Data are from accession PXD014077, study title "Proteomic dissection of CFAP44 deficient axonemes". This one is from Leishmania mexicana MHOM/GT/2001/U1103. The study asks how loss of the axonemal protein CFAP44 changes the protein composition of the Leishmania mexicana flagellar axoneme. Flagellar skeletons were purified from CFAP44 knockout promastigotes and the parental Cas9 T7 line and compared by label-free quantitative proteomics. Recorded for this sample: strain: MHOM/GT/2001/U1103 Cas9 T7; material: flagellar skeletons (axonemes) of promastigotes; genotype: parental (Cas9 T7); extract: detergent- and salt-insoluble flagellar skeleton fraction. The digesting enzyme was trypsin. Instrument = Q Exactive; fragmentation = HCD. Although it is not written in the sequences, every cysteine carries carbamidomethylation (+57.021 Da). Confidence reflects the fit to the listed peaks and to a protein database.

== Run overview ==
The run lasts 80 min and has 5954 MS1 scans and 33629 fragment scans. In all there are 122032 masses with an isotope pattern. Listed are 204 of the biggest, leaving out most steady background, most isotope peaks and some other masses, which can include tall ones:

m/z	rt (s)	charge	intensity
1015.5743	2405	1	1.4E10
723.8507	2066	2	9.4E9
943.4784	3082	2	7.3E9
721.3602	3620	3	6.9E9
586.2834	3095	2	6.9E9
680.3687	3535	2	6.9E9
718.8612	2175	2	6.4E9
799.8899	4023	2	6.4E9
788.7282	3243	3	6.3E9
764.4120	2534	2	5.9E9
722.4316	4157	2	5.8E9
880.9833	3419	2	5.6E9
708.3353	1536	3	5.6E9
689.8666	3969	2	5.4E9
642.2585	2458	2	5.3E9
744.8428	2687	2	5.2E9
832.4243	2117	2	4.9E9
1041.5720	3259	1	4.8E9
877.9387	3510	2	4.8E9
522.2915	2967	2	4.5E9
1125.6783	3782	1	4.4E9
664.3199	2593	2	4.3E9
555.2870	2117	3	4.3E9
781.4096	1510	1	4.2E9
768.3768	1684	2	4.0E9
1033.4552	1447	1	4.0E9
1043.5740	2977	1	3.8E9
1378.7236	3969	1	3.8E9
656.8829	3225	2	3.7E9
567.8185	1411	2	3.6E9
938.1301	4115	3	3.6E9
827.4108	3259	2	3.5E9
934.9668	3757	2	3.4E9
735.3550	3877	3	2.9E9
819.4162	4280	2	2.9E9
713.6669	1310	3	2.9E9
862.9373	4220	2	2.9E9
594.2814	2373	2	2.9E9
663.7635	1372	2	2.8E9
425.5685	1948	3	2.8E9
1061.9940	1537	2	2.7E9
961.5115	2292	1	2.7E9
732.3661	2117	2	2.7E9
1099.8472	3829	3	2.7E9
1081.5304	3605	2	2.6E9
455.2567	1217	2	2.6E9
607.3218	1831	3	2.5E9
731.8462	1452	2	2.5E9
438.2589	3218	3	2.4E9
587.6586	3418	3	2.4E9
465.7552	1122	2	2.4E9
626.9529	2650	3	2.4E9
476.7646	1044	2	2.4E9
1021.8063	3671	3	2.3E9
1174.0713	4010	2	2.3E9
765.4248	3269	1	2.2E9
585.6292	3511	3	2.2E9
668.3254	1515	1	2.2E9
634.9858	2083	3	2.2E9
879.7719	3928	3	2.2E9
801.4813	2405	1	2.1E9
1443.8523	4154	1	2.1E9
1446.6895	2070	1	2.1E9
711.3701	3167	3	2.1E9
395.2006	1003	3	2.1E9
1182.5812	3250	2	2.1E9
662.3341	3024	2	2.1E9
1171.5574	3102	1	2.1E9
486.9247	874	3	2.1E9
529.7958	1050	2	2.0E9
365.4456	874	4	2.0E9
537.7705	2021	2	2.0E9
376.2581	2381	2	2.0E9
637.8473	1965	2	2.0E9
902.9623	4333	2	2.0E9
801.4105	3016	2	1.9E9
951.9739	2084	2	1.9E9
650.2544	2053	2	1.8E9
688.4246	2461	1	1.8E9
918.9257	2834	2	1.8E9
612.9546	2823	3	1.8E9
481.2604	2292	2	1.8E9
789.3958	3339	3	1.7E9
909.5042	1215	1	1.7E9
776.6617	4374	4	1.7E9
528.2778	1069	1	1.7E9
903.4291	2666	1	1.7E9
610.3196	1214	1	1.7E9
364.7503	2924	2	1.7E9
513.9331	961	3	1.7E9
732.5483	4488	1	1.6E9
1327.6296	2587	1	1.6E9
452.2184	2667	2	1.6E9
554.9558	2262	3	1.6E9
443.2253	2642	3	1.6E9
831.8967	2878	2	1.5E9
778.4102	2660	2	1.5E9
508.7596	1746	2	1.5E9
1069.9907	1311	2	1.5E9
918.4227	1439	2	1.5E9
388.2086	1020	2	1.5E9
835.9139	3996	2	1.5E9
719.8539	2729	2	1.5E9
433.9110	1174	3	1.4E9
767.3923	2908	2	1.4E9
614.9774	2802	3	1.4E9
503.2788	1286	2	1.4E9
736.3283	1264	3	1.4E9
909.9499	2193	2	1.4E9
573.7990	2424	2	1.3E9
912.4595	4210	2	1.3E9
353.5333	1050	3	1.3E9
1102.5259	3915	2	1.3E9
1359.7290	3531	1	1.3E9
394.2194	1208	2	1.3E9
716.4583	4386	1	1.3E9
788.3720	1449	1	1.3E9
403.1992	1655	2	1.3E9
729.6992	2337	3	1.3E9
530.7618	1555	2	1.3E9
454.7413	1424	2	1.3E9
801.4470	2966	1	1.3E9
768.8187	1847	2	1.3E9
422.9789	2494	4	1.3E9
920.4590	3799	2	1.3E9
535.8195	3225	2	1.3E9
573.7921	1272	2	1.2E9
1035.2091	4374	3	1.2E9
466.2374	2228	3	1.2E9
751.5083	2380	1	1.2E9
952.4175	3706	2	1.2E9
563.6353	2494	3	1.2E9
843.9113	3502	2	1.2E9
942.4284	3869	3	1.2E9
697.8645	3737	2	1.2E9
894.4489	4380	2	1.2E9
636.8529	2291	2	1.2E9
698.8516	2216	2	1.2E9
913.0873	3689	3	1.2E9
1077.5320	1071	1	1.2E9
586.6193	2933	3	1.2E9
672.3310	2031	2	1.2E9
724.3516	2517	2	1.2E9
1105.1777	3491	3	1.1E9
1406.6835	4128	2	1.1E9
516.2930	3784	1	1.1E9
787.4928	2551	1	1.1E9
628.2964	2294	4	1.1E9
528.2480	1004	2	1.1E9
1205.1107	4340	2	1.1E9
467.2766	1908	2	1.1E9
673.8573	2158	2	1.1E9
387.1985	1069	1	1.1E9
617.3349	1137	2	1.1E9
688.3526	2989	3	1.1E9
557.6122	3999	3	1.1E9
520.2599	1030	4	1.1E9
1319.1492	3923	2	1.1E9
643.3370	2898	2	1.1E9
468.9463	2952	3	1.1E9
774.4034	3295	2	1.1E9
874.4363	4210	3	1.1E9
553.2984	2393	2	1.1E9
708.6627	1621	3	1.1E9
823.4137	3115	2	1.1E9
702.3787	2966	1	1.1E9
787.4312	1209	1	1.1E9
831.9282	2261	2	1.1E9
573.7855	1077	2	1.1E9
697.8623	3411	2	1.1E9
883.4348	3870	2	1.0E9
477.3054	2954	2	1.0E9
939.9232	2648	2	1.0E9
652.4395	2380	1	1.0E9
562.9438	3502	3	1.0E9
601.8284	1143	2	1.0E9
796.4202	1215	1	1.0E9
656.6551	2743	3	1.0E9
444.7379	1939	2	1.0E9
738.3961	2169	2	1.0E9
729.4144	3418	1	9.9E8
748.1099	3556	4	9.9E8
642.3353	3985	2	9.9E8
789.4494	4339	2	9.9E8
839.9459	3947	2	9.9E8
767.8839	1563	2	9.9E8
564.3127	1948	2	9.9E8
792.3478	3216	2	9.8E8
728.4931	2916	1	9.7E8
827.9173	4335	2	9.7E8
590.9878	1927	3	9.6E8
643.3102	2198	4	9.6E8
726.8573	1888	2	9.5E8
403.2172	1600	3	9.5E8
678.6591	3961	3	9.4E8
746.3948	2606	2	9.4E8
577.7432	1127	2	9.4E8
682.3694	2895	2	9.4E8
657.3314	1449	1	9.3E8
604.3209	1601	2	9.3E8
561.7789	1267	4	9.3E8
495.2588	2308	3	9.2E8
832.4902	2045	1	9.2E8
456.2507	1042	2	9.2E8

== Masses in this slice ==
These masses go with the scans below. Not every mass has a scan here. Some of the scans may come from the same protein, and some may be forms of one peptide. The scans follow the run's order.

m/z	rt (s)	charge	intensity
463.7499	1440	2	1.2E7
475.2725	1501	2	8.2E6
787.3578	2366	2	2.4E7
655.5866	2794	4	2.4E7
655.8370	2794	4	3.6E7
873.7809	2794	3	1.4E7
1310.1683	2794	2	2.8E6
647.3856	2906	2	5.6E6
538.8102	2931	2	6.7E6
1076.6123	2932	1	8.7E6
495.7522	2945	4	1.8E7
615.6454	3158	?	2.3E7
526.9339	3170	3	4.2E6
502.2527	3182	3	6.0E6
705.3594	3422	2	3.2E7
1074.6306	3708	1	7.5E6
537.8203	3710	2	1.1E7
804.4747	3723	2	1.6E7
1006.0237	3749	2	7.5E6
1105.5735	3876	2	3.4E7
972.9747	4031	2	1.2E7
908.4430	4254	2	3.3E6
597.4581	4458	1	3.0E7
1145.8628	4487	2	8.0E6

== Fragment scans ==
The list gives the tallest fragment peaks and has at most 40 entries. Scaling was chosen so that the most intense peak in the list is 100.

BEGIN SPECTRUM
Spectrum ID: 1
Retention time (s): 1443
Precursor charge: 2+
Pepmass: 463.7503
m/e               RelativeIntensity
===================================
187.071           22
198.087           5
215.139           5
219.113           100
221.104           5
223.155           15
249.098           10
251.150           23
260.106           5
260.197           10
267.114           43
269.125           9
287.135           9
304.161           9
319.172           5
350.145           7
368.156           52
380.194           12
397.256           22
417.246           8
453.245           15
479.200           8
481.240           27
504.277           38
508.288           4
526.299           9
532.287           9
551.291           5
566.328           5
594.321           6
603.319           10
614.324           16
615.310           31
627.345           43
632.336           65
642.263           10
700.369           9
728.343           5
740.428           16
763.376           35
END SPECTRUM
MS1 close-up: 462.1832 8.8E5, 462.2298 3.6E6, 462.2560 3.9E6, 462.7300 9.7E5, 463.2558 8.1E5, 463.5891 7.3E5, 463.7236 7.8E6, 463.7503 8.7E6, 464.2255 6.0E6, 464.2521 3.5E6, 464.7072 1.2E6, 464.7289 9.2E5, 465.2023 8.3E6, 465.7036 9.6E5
Sequence: DALTEHIK - 99%
From: AAA+ ATPase domain-containing protein (LMXM_34_1260, E9B605)
Labelled peaks: b2 = 187.071, y2 = 260.197, y3 = 397.256, y4-H2O = 508.288, y4 = 526.299, y5 = 627.345, y6 = 740.428
Probably co-isolated: YMQSLER (2+, m/z 463.72): y2 = 304.161, y3 = 417.246, y4 = 504.277, y5 = 632.336, y6 = 763.376

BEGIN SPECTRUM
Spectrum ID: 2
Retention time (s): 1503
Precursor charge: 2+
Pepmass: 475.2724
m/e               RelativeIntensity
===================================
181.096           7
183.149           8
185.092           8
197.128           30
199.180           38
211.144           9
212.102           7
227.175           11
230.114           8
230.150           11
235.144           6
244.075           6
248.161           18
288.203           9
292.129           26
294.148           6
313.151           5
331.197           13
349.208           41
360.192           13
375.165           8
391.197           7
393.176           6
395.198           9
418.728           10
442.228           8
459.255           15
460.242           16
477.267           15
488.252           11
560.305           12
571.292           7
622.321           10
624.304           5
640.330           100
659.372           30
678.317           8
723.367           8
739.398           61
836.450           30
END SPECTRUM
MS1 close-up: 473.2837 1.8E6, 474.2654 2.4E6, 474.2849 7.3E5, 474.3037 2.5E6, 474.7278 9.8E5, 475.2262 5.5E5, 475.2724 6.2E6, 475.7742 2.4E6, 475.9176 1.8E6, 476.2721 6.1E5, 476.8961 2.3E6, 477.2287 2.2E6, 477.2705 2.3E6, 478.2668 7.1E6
Sequence: IPVYQTTK - 99%
From: CNNM transmembrane domain-containing protein (LMXM_33_2650, E9B555)
Labelled peaks: a2 = 183.149, internal PV = 197.128, b2 = 211.144, internal QT-H2O = 212.102, internal QT = 230.114, y2-H2O = 230.150, y2 = 248.161, internal YQ = 292.129, y3-H2O = 331.197, y3 = 349.208, internal PVY = 360.192, internal YQT-H2O = 375.165, internal VYQ = 391.197, internal YQT = 393.176, y7^2+ = 418.728, y4-H2O = 459.255, y4-NH3 = 460.242, y4 = 477.267, internal PVYQ = 488.252, y5-H2O = 622.321, y5 = 640.330, y6 = 739.398, y7 = 836.450

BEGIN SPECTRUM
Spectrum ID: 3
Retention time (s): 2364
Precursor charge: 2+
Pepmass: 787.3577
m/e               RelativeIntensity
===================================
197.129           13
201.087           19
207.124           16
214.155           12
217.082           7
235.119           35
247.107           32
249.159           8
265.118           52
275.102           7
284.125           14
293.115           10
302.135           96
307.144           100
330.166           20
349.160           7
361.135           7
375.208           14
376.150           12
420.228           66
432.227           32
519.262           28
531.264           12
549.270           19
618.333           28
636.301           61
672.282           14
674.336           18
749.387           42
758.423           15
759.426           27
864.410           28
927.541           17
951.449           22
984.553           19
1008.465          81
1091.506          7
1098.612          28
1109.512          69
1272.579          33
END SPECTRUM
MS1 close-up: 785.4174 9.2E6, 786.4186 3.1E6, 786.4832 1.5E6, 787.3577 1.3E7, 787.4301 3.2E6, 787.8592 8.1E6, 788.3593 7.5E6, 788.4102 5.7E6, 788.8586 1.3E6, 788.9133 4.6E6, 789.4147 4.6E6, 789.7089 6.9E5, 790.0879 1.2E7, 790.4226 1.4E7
Sequence: TAEYTGSDLSELCK - 99%
From: AAA+ ATPase domain-containing protein (LMXM_34_1260, E9B605)
Labelled peaks: internal AE = 201.087, internal SE = 217.082, internal YT-H2O = 247.107, internal YT = 265.118, internal EY-H2O = 275.102, b3-H2O = 284.125, internal EY = 293.115, b3 = 302.135, y2 = 307.144, internal LSE = 330.166, internal TGSD = 361.135, y3 = 420.228, y4-H2O = 531.264, y4 = 549.270, y5 = 636.301, y6 = 749.387, y7 = 864.410, y8 = 951.449, y9 = 1008.465, y10-H2O = 1091.506, y10 = 1109.512, y11 = 1272.579

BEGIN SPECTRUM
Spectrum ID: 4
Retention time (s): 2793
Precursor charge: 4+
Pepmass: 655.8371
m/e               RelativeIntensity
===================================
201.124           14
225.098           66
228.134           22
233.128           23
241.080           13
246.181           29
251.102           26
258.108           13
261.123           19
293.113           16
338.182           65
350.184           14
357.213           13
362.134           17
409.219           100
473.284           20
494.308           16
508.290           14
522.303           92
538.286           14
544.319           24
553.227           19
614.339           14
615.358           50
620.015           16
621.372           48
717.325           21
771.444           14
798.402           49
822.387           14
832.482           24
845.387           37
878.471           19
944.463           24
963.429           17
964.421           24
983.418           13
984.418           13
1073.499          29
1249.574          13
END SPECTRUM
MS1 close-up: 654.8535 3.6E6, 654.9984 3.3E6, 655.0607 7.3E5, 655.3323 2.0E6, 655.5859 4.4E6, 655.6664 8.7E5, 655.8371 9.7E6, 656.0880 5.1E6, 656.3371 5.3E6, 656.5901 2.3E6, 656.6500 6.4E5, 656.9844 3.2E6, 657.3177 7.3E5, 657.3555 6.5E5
Sequence: SHIALVQEVQQRPYGDPYYEVK selected as M+1 - 80%; or SHIALVQEVQQ(+0.98)RPYGDPYYEVK - 5%; or SHIALVQEVQ(+0.98)QRPYGDPYYEVK - 5%
The extra dalton could be deamidation or an isotope peak.
From: CNNM transmembrane domain-containing protein (LMXM_33_2650, E9B555)
Labelled peaks, assuming the first: b2 = 225.098, internal VQ = 228.134, internal PY-CO = 233.128, y2 = 246.181, internal QE = 258.108, internal PY = 261.123, internal YE = 293.113, b3 = 338.182, y3-H2O = 357.213, b4 = 409.219, a5 = 494.308, b5 = 522.303, y4 = 538.286, internal PYYE = 553.227, b6 = 621.372, y6 = 798.402, b8 = 878.471

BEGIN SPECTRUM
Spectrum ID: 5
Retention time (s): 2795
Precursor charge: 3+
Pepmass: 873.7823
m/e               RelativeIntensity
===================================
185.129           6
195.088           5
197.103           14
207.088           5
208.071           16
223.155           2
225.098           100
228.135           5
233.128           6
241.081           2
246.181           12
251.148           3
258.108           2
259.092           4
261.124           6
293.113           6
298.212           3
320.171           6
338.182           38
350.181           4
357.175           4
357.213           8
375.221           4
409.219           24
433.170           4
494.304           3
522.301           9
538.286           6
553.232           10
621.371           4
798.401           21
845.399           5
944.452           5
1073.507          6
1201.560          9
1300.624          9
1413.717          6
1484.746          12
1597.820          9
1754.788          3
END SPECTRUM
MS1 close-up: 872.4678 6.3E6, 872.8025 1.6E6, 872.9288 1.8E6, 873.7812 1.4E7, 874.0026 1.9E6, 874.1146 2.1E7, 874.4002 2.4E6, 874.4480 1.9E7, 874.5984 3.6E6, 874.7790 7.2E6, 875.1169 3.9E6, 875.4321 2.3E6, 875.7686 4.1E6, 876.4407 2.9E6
Sequence: SHIALVQEVQQRPYGDPYYEVK - 90%
From: CNNM transmembrane domain-containing protein (LMXM_33_2650, E9B555)
Labelled peaks: internal IA = 185.129, a2 = 197.103, b2-H2O = 207.088, internal HI-CO = 223.155, b2 = 225.098, internal VQ = 228.135, internal PY-CO = 233.128, y2 = 246.181, internal HI = 251.148, internal QE = 258.108, internal PY = 261.124, internal YE = 293.113, internal IAL = 298.212, b3-H2O = 320.171, b3 = 338.182, internal VQE = 357.175, y3-H2O = 357.213, y3 = 375.221, b4 = 409.219, internal PYGD = 433.170, a5 = 494.304, b5 = 522.301, y4 = 538.286, internal PYYE = 553.232, b6 = 621.371, y6 = 798.401

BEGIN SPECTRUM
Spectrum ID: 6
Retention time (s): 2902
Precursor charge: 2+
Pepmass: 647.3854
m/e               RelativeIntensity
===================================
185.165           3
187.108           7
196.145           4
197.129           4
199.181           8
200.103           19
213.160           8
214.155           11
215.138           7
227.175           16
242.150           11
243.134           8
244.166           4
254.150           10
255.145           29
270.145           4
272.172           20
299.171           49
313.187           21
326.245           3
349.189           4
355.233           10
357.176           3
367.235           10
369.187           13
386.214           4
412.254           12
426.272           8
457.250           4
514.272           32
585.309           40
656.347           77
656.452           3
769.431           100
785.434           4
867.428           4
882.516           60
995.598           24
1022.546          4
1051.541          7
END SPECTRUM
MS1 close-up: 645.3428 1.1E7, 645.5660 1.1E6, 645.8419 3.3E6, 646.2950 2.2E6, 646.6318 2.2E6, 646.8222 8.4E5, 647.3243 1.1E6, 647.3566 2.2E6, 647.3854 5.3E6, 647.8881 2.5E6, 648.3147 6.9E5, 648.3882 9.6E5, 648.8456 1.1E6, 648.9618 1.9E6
Sequence: VAQLLLAAGANPR - 99%
From: Uncharacterized protein (LMXM_29_3260, E9B1A1)
Labelled peaks: internal LL-CO = 199.181, internal AQ = 200.103, internal QL-CO = 214.155, internal LL = 227.175, internal QL = 242.150, y2-NH3 = 255.145, y2 = 272.172, b3 = 299.171, internal AQL = 313.187, internal QLL = 355.233, y3-NH3 = 369.187, y3 = 386.214, b4 = 412.254, internal AQLL = 426.272, y4 = 457.250, y5 = 514.272, y6 = 585.309, y7 = 656.347, y8 = 769.431, y9 = 882.516, y10 = 995.598

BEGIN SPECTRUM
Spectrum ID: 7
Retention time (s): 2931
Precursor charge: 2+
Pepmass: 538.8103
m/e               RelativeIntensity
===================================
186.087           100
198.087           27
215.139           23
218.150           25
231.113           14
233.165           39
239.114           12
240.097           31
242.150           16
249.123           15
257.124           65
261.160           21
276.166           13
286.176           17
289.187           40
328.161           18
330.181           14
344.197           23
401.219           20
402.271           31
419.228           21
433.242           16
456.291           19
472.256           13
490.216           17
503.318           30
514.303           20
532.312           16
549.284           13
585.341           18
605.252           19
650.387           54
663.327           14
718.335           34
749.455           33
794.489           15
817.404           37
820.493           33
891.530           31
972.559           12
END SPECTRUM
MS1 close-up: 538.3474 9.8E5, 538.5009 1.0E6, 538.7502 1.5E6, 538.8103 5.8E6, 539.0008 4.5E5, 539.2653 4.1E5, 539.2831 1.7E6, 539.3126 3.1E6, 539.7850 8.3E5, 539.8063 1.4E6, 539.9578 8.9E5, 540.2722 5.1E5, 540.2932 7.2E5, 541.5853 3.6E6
Sequence: NAAAVFTLAAK - 99%
From: AAA+ ATPase domain-containing protein (LMXM_34_1260, E9B605)
Labelled peaks: b2 = 186.087, internal TL = 215.139, y2 = 218.150, internal FT-H2O = 231.113, b3-H2O = 239.114, b3-NH3 = 240.097, internal AAV = 242.150, internal FT = 249.123, b3 = 257.124, internal TLA = 286.176, y3 = 289.187, b4 = 328.161, y4 = 402.271, internal AVFT = 419.228, internal FTLA = 433.242, y5 = 503.318, y6 = 650.387, y7 = 749.455, y8 = 820.493, y9 = 891.530

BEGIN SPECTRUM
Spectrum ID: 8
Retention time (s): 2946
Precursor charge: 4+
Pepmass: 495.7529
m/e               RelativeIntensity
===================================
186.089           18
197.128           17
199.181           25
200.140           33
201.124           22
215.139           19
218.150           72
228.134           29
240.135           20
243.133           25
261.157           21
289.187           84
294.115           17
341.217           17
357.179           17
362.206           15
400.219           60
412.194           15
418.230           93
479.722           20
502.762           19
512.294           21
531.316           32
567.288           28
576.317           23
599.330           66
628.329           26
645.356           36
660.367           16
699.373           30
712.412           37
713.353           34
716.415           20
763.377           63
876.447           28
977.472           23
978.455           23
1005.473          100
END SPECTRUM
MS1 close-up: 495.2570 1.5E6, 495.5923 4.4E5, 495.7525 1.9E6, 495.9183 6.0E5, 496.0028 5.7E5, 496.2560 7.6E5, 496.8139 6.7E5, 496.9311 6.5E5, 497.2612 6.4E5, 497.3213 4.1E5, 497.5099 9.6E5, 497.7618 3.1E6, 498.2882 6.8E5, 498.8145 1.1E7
Sequence: no confident match

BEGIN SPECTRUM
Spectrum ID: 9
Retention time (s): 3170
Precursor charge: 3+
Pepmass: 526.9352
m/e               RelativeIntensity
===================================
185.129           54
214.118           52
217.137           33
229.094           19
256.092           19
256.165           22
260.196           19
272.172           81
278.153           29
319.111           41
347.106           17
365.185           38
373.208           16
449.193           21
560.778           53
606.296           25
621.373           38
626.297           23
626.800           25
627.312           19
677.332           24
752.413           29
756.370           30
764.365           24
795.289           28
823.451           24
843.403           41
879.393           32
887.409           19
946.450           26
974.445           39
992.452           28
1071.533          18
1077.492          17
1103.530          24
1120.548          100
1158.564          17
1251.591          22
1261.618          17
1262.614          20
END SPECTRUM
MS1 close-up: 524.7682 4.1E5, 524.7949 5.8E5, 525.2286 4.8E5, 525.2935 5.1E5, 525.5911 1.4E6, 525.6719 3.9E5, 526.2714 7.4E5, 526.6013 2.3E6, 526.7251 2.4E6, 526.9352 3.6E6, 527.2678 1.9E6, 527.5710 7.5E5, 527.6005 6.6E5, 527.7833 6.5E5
Sequence: AAALMPLREMESMK selected as M+1 - 90%
From: AAA+ ATPase domain-containing protein (LMXM_34_1260, E9B605)
Labelled peaks: b3 = 214.118, internal AAL = 256.165, y2 = 278.153, y3 = 365.185, y9^2+ = 560.778, y10^2+ = 626.297, y10^2+ 13C = 626.800, internal PLREME = 756.370, y9-NH3 = 1103.530, y9 = 1120.548, y10 = 1251.591

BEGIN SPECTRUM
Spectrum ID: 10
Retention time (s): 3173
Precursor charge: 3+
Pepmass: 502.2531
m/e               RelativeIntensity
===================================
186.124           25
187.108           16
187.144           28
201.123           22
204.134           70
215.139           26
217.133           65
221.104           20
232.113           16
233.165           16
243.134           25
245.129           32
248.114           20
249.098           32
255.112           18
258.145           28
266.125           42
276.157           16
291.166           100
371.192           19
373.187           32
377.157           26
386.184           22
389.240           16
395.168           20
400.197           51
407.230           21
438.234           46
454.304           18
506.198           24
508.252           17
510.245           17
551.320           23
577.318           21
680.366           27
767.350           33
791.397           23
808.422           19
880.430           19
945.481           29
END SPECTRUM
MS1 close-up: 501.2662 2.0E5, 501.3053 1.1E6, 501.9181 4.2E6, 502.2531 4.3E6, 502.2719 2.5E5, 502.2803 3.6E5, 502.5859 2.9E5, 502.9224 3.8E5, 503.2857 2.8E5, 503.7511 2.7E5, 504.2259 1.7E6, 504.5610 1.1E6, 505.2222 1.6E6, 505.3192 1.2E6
Sequence: WPFQHQELFSGK selected as M+1 - 99%
From: AAA+ ATPase domain-containing protein (LMXM_34_1260, E9B605)
Labelled peaks: y2-H2O = 186.124, y2-NH3 = 187.108, y2 = 204.134, b2-H2O = 266.125, y3 = 291.166, internal QEL = 371.192, internal PFQ = 373.187, internal HQE-H2O = 377.157, internal HQE = 395.168, y4 = 438.234, internal HQEL = 508.252, internal PFQH = 510.245, y5 = 551.320, y6 = 680.366, internal PFQHQE = 767.350, y7-NH3 = 791.397, y7 = 808.422, y8 = 945.481

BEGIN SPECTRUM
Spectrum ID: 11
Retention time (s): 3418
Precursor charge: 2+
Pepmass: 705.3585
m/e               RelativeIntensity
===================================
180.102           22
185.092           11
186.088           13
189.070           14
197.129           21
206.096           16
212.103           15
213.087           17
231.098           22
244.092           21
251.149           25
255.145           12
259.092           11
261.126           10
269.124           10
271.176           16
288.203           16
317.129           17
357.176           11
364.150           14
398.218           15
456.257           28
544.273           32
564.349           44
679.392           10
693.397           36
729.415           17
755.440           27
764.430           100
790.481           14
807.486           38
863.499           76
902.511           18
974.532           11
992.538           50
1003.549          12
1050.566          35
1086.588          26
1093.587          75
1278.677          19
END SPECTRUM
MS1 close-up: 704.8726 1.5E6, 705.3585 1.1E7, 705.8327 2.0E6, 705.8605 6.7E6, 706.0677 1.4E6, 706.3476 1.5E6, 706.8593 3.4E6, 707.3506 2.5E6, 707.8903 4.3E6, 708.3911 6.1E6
Sequence: MGQTEVAEYLLR - 99%
From: Uncharacterized protein (LMXM_29_3260, E9B1A1)
Labelled peaks: internal GQ = 186.088, b2 = 189.070, internal TE-H2O = 213.087, internal TE = 231.098, y2-NH3 = 271.176, y2 = 288.203, b3 = 317.129, internal AEY = 364.150, y4 = 564.349, y5 = 693.397, y6 = 764.430, y7 = 863.499, y8-H2O = 974.532, y8 = 992.538, y9 = 1093.587, y11 = 1278.677

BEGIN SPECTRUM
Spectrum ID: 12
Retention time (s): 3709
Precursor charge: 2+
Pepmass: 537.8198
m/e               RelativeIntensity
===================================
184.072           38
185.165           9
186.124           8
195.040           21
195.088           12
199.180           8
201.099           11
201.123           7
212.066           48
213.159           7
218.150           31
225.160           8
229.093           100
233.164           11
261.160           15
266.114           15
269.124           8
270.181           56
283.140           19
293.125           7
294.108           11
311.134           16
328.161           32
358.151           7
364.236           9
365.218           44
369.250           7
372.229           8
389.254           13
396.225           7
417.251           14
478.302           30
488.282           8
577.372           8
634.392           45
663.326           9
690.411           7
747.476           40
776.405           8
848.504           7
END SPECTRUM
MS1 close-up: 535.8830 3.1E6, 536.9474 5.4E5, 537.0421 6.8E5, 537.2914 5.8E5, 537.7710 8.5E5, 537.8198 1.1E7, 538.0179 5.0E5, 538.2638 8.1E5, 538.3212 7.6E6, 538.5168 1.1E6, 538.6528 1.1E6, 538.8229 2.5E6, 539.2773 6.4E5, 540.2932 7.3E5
Sequence: NNVIGVLFAK - 99%
From: CNNM transmembrane domain-containing protein (LMXM_33_2650, E9B555)
Labelled peaks: internal VI-CO = 185.165, a2 = 201.099, y2-NH3 = 201.123, b2-NH3 = 212.066, internal VI = 213.159, y2 = 218.150, b2 = 229.093, internal LF-CO = 233.164, internal LF = 261.160, internal VIG = 270.181, b3-NH3 = 311.134, b3 = 328.161, y3 = 365.218, internal VIGV = 369.250, internal GVLF = 417.251, y4 = 478.302, y5 = 577.372, y6 = 634.392, y7 = 747.476

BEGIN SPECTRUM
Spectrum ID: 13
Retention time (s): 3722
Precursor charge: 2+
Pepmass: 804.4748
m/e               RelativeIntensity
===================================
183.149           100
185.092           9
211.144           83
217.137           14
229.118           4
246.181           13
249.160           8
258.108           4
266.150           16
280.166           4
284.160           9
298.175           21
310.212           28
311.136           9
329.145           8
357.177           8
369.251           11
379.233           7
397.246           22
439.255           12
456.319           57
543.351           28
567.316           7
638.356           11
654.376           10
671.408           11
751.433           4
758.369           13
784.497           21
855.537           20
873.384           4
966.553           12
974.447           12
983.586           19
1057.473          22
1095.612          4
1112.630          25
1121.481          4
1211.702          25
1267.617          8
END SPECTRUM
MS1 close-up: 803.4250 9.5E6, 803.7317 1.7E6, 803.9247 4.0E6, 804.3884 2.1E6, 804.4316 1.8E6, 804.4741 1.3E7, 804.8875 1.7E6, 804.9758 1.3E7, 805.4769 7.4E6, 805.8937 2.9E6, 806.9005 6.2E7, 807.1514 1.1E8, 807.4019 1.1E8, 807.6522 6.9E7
Sequence: VSPIVEQALQSPLVK - 99%
From: CCAAT-binding factor domain-containing protein (LMXM_33_0740, E9B4P4)
Labelled peaks: internal PI-CO = 183.149, internal SP = 185.092, internal PI = 211.144, internal VE = 229.118, y2 = 246.181, internal EQ = 258.108, b3-H2O = 266.150, internal SPI-H2O = 280.166, b3 = 284.160, internal SPI = 298.175, internal PIV = 310.212, internal EQA-H2O = 311.136, internal EQA = 329.145, internal VEQ = 357.177, a4 = 369.251, b4-H2O = 379.233, b4 = 397.246, internal PIVE = 439.255, y4 = 456.319, y5 = 543.351, internal PIVEQ = 567.316, internal PIVEQA = 638.356, y6-NH3 = 654.376, y6 = 671.408, y7 = 784.497, y8 = 855.537, y9-NH3 = 966.553, y9 = 983.586, y10-NH3 = 1095.612, y10 = 1112.630, y11 = 1211.702

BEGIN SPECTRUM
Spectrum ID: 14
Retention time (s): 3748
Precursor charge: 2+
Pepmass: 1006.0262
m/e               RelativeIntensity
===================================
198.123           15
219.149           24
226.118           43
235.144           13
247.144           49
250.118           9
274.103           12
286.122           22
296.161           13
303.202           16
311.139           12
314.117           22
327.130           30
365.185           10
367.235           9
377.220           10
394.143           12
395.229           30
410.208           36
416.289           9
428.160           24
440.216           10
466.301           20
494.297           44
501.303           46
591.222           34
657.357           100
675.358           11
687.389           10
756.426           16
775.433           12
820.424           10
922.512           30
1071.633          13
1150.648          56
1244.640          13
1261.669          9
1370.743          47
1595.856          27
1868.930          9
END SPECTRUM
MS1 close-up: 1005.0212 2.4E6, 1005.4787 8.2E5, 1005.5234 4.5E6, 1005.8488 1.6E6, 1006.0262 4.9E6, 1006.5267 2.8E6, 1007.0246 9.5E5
Sequence: ASDAAPQPSDALLVAGGAFPR - 90%
From: Uncharacterized protein (LmxM_22_1690a_1, E8NHG4)
Labelled peaks: b3 = 274.103, b4-H2O = 327.130, y7 = 675.358, y11 = 1071.633, y14 = 1370.743, y16 = 1595.856

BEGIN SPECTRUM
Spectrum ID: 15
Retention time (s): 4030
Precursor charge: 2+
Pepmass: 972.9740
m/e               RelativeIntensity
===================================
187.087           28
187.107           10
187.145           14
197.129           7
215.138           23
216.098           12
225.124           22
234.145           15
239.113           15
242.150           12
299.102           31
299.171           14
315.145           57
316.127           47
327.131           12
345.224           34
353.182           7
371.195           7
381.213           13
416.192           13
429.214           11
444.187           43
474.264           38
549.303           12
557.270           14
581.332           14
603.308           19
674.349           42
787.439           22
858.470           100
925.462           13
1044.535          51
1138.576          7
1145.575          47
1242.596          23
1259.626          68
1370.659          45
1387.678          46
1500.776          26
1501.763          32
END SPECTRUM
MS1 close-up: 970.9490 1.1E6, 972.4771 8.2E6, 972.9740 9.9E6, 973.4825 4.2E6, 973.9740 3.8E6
Sequence: GAWELQNTADALAEEAVR selected as M+1 - 90%
Labelled peaks: internal NT = 216.098, internal LQ = 242.150, b3 = 315.145, internal WE = 316.127, y3 = 345.224, internal ELQ-H2O = 353.182, internal ELQ = 371.195, a4 = 416.192, internal WEL = 429.214, b4 = 444.187, y4 = 474.264, b5 = 557.270, y5 = 603.308, y6 = 674.349, y7 = 787.439, y8 = 858.470, y10 = 1044.535, y11 = 1145.575, y12-NH3 = 1242.596, y12 = 1259.626, y13-NH3 = 1370.659, y13 = 1387.678, y14 = 1500.776

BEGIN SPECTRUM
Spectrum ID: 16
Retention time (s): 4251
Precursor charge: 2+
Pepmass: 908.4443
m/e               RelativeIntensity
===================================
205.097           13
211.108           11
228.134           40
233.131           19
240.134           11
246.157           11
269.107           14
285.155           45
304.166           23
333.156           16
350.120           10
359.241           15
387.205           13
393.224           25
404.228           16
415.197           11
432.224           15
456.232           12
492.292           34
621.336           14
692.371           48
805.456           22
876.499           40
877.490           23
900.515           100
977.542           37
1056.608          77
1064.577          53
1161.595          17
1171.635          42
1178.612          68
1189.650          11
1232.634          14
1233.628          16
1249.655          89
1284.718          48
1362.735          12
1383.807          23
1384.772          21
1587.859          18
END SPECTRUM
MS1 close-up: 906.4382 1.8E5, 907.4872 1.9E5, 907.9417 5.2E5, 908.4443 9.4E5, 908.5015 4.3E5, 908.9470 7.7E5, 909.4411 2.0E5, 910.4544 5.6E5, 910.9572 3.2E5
Sequence: unidentified
Several fragments fit a peptide of similar m/z: VQGFVLDGVPTTLELAR (2+, m/z 908.00): b2 = 228.134, y2 = 246.157, b3 = 285.155, y3 = 359.241, b4 = 432.224, y8 = 900.515, y10 = 1056.608, y11 = 1171.635, y12 = 1284.718

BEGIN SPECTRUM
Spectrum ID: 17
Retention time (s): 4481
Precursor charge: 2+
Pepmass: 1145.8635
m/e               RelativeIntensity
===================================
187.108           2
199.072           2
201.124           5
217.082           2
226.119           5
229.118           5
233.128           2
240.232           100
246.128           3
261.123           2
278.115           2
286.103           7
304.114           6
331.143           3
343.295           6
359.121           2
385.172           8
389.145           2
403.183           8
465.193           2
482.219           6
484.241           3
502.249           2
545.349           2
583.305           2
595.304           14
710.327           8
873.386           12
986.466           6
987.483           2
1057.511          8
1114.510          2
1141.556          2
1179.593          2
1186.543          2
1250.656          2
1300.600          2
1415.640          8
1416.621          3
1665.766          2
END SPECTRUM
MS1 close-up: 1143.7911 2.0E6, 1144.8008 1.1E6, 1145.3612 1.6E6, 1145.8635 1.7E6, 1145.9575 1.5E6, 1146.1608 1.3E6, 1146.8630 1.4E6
Sequence: unknown

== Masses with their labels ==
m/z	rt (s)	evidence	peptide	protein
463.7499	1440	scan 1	DALTEHIK	AAA+ ATPase domain-containing protein (E9B605)
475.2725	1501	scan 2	IPVYQTTK	CNNM transmembrane domain-containing protein (E9B555)
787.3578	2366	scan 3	TAEYTGSDLSELCK	AAA+ ATPase domain-containing protein (E9B605)
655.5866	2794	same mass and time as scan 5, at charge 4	SHIALVQEVQQRPYGDPYYEVK	CNNM transmembrane domain-containing protein (E9B555)
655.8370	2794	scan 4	SHIALVQEVQQRPYGDPYYEVK selected as M+1 (uncertain)	CNNM transmembrane domain-containing protein (E9B555)
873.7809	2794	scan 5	SHIALVQEVQQRPYGDPYYEVK	CNNM transmembrane domain-containing protein (E9B555)
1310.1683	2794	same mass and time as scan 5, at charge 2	SHIALVQEVQQRPYGDPYYEVK	CNNM transmembrane domain-containing protein (E9B555)
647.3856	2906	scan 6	VAQLLLAAGANPR	Uncharacterized protein (E9B1A1)
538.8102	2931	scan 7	NAAAVFTLAAK	AAA+ ATPase domain-containing protein (E9B605)
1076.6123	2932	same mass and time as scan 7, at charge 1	NAAAVFTLAAK	AAA+ ATPase domain-containing protein (E9B605)
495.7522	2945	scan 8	unassigned	-
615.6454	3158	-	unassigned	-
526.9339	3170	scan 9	AAALMPLREMESMK selected as M+1	AAA+ ATPase domain-containing protein (E9B605)
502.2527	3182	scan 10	WPFQHQELFSGK selected as M+1	AAA+ ATPase domain-containing protein (E9B605)
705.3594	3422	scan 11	MGQTEVAEYLLR	Uncharacterized protein (E9B1A1)
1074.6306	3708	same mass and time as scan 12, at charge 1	NNVIGVLFAK	CNNM transmembrane domain-containing protein (E9B555)
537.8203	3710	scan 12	NNVIGVLFAK	CNNM transmembrane domain-containing protein (E9B555)
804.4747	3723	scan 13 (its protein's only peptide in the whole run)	VSPIVEQALQSPLVK	CCAAT-binding factor domain-containing protein (E9B4P4) (rests on one peptide)
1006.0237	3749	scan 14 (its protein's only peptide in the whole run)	ASDAAPQPSDALLVAGGAFPR	Uncharacterized protein (E8NHG4) (rests on one peptide)
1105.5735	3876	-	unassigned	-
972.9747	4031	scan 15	GAWELQNTADALAEEAVR selected as M+1	-
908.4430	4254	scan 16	unassigned	-
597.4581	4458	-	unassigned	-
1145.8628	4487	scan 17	unassigned	-

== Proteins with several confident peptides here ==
- Scans 1, 3, 7, 9 and 10: 5 peptides of AAA+ ATPase domain-containing protein (LMXM_34_1260, E9B605). These scans cover residues 110-129, 182-192 and 303-330 of its 361 residues.
- Scans 2, 4, 5 and 12: 3 peptides of CNNM transmembrane domain-containing protein (LMXM_33_2650, E9B555). These scans cover residues 308-325 and 370-391 of its 608 residues.
- Scans 6 and 11: 2 peptides of Uncharacterized protein (LMXM_29_3260, E9B1A1). These scans cover residues 199-210 and 237-249 of its 411 residues.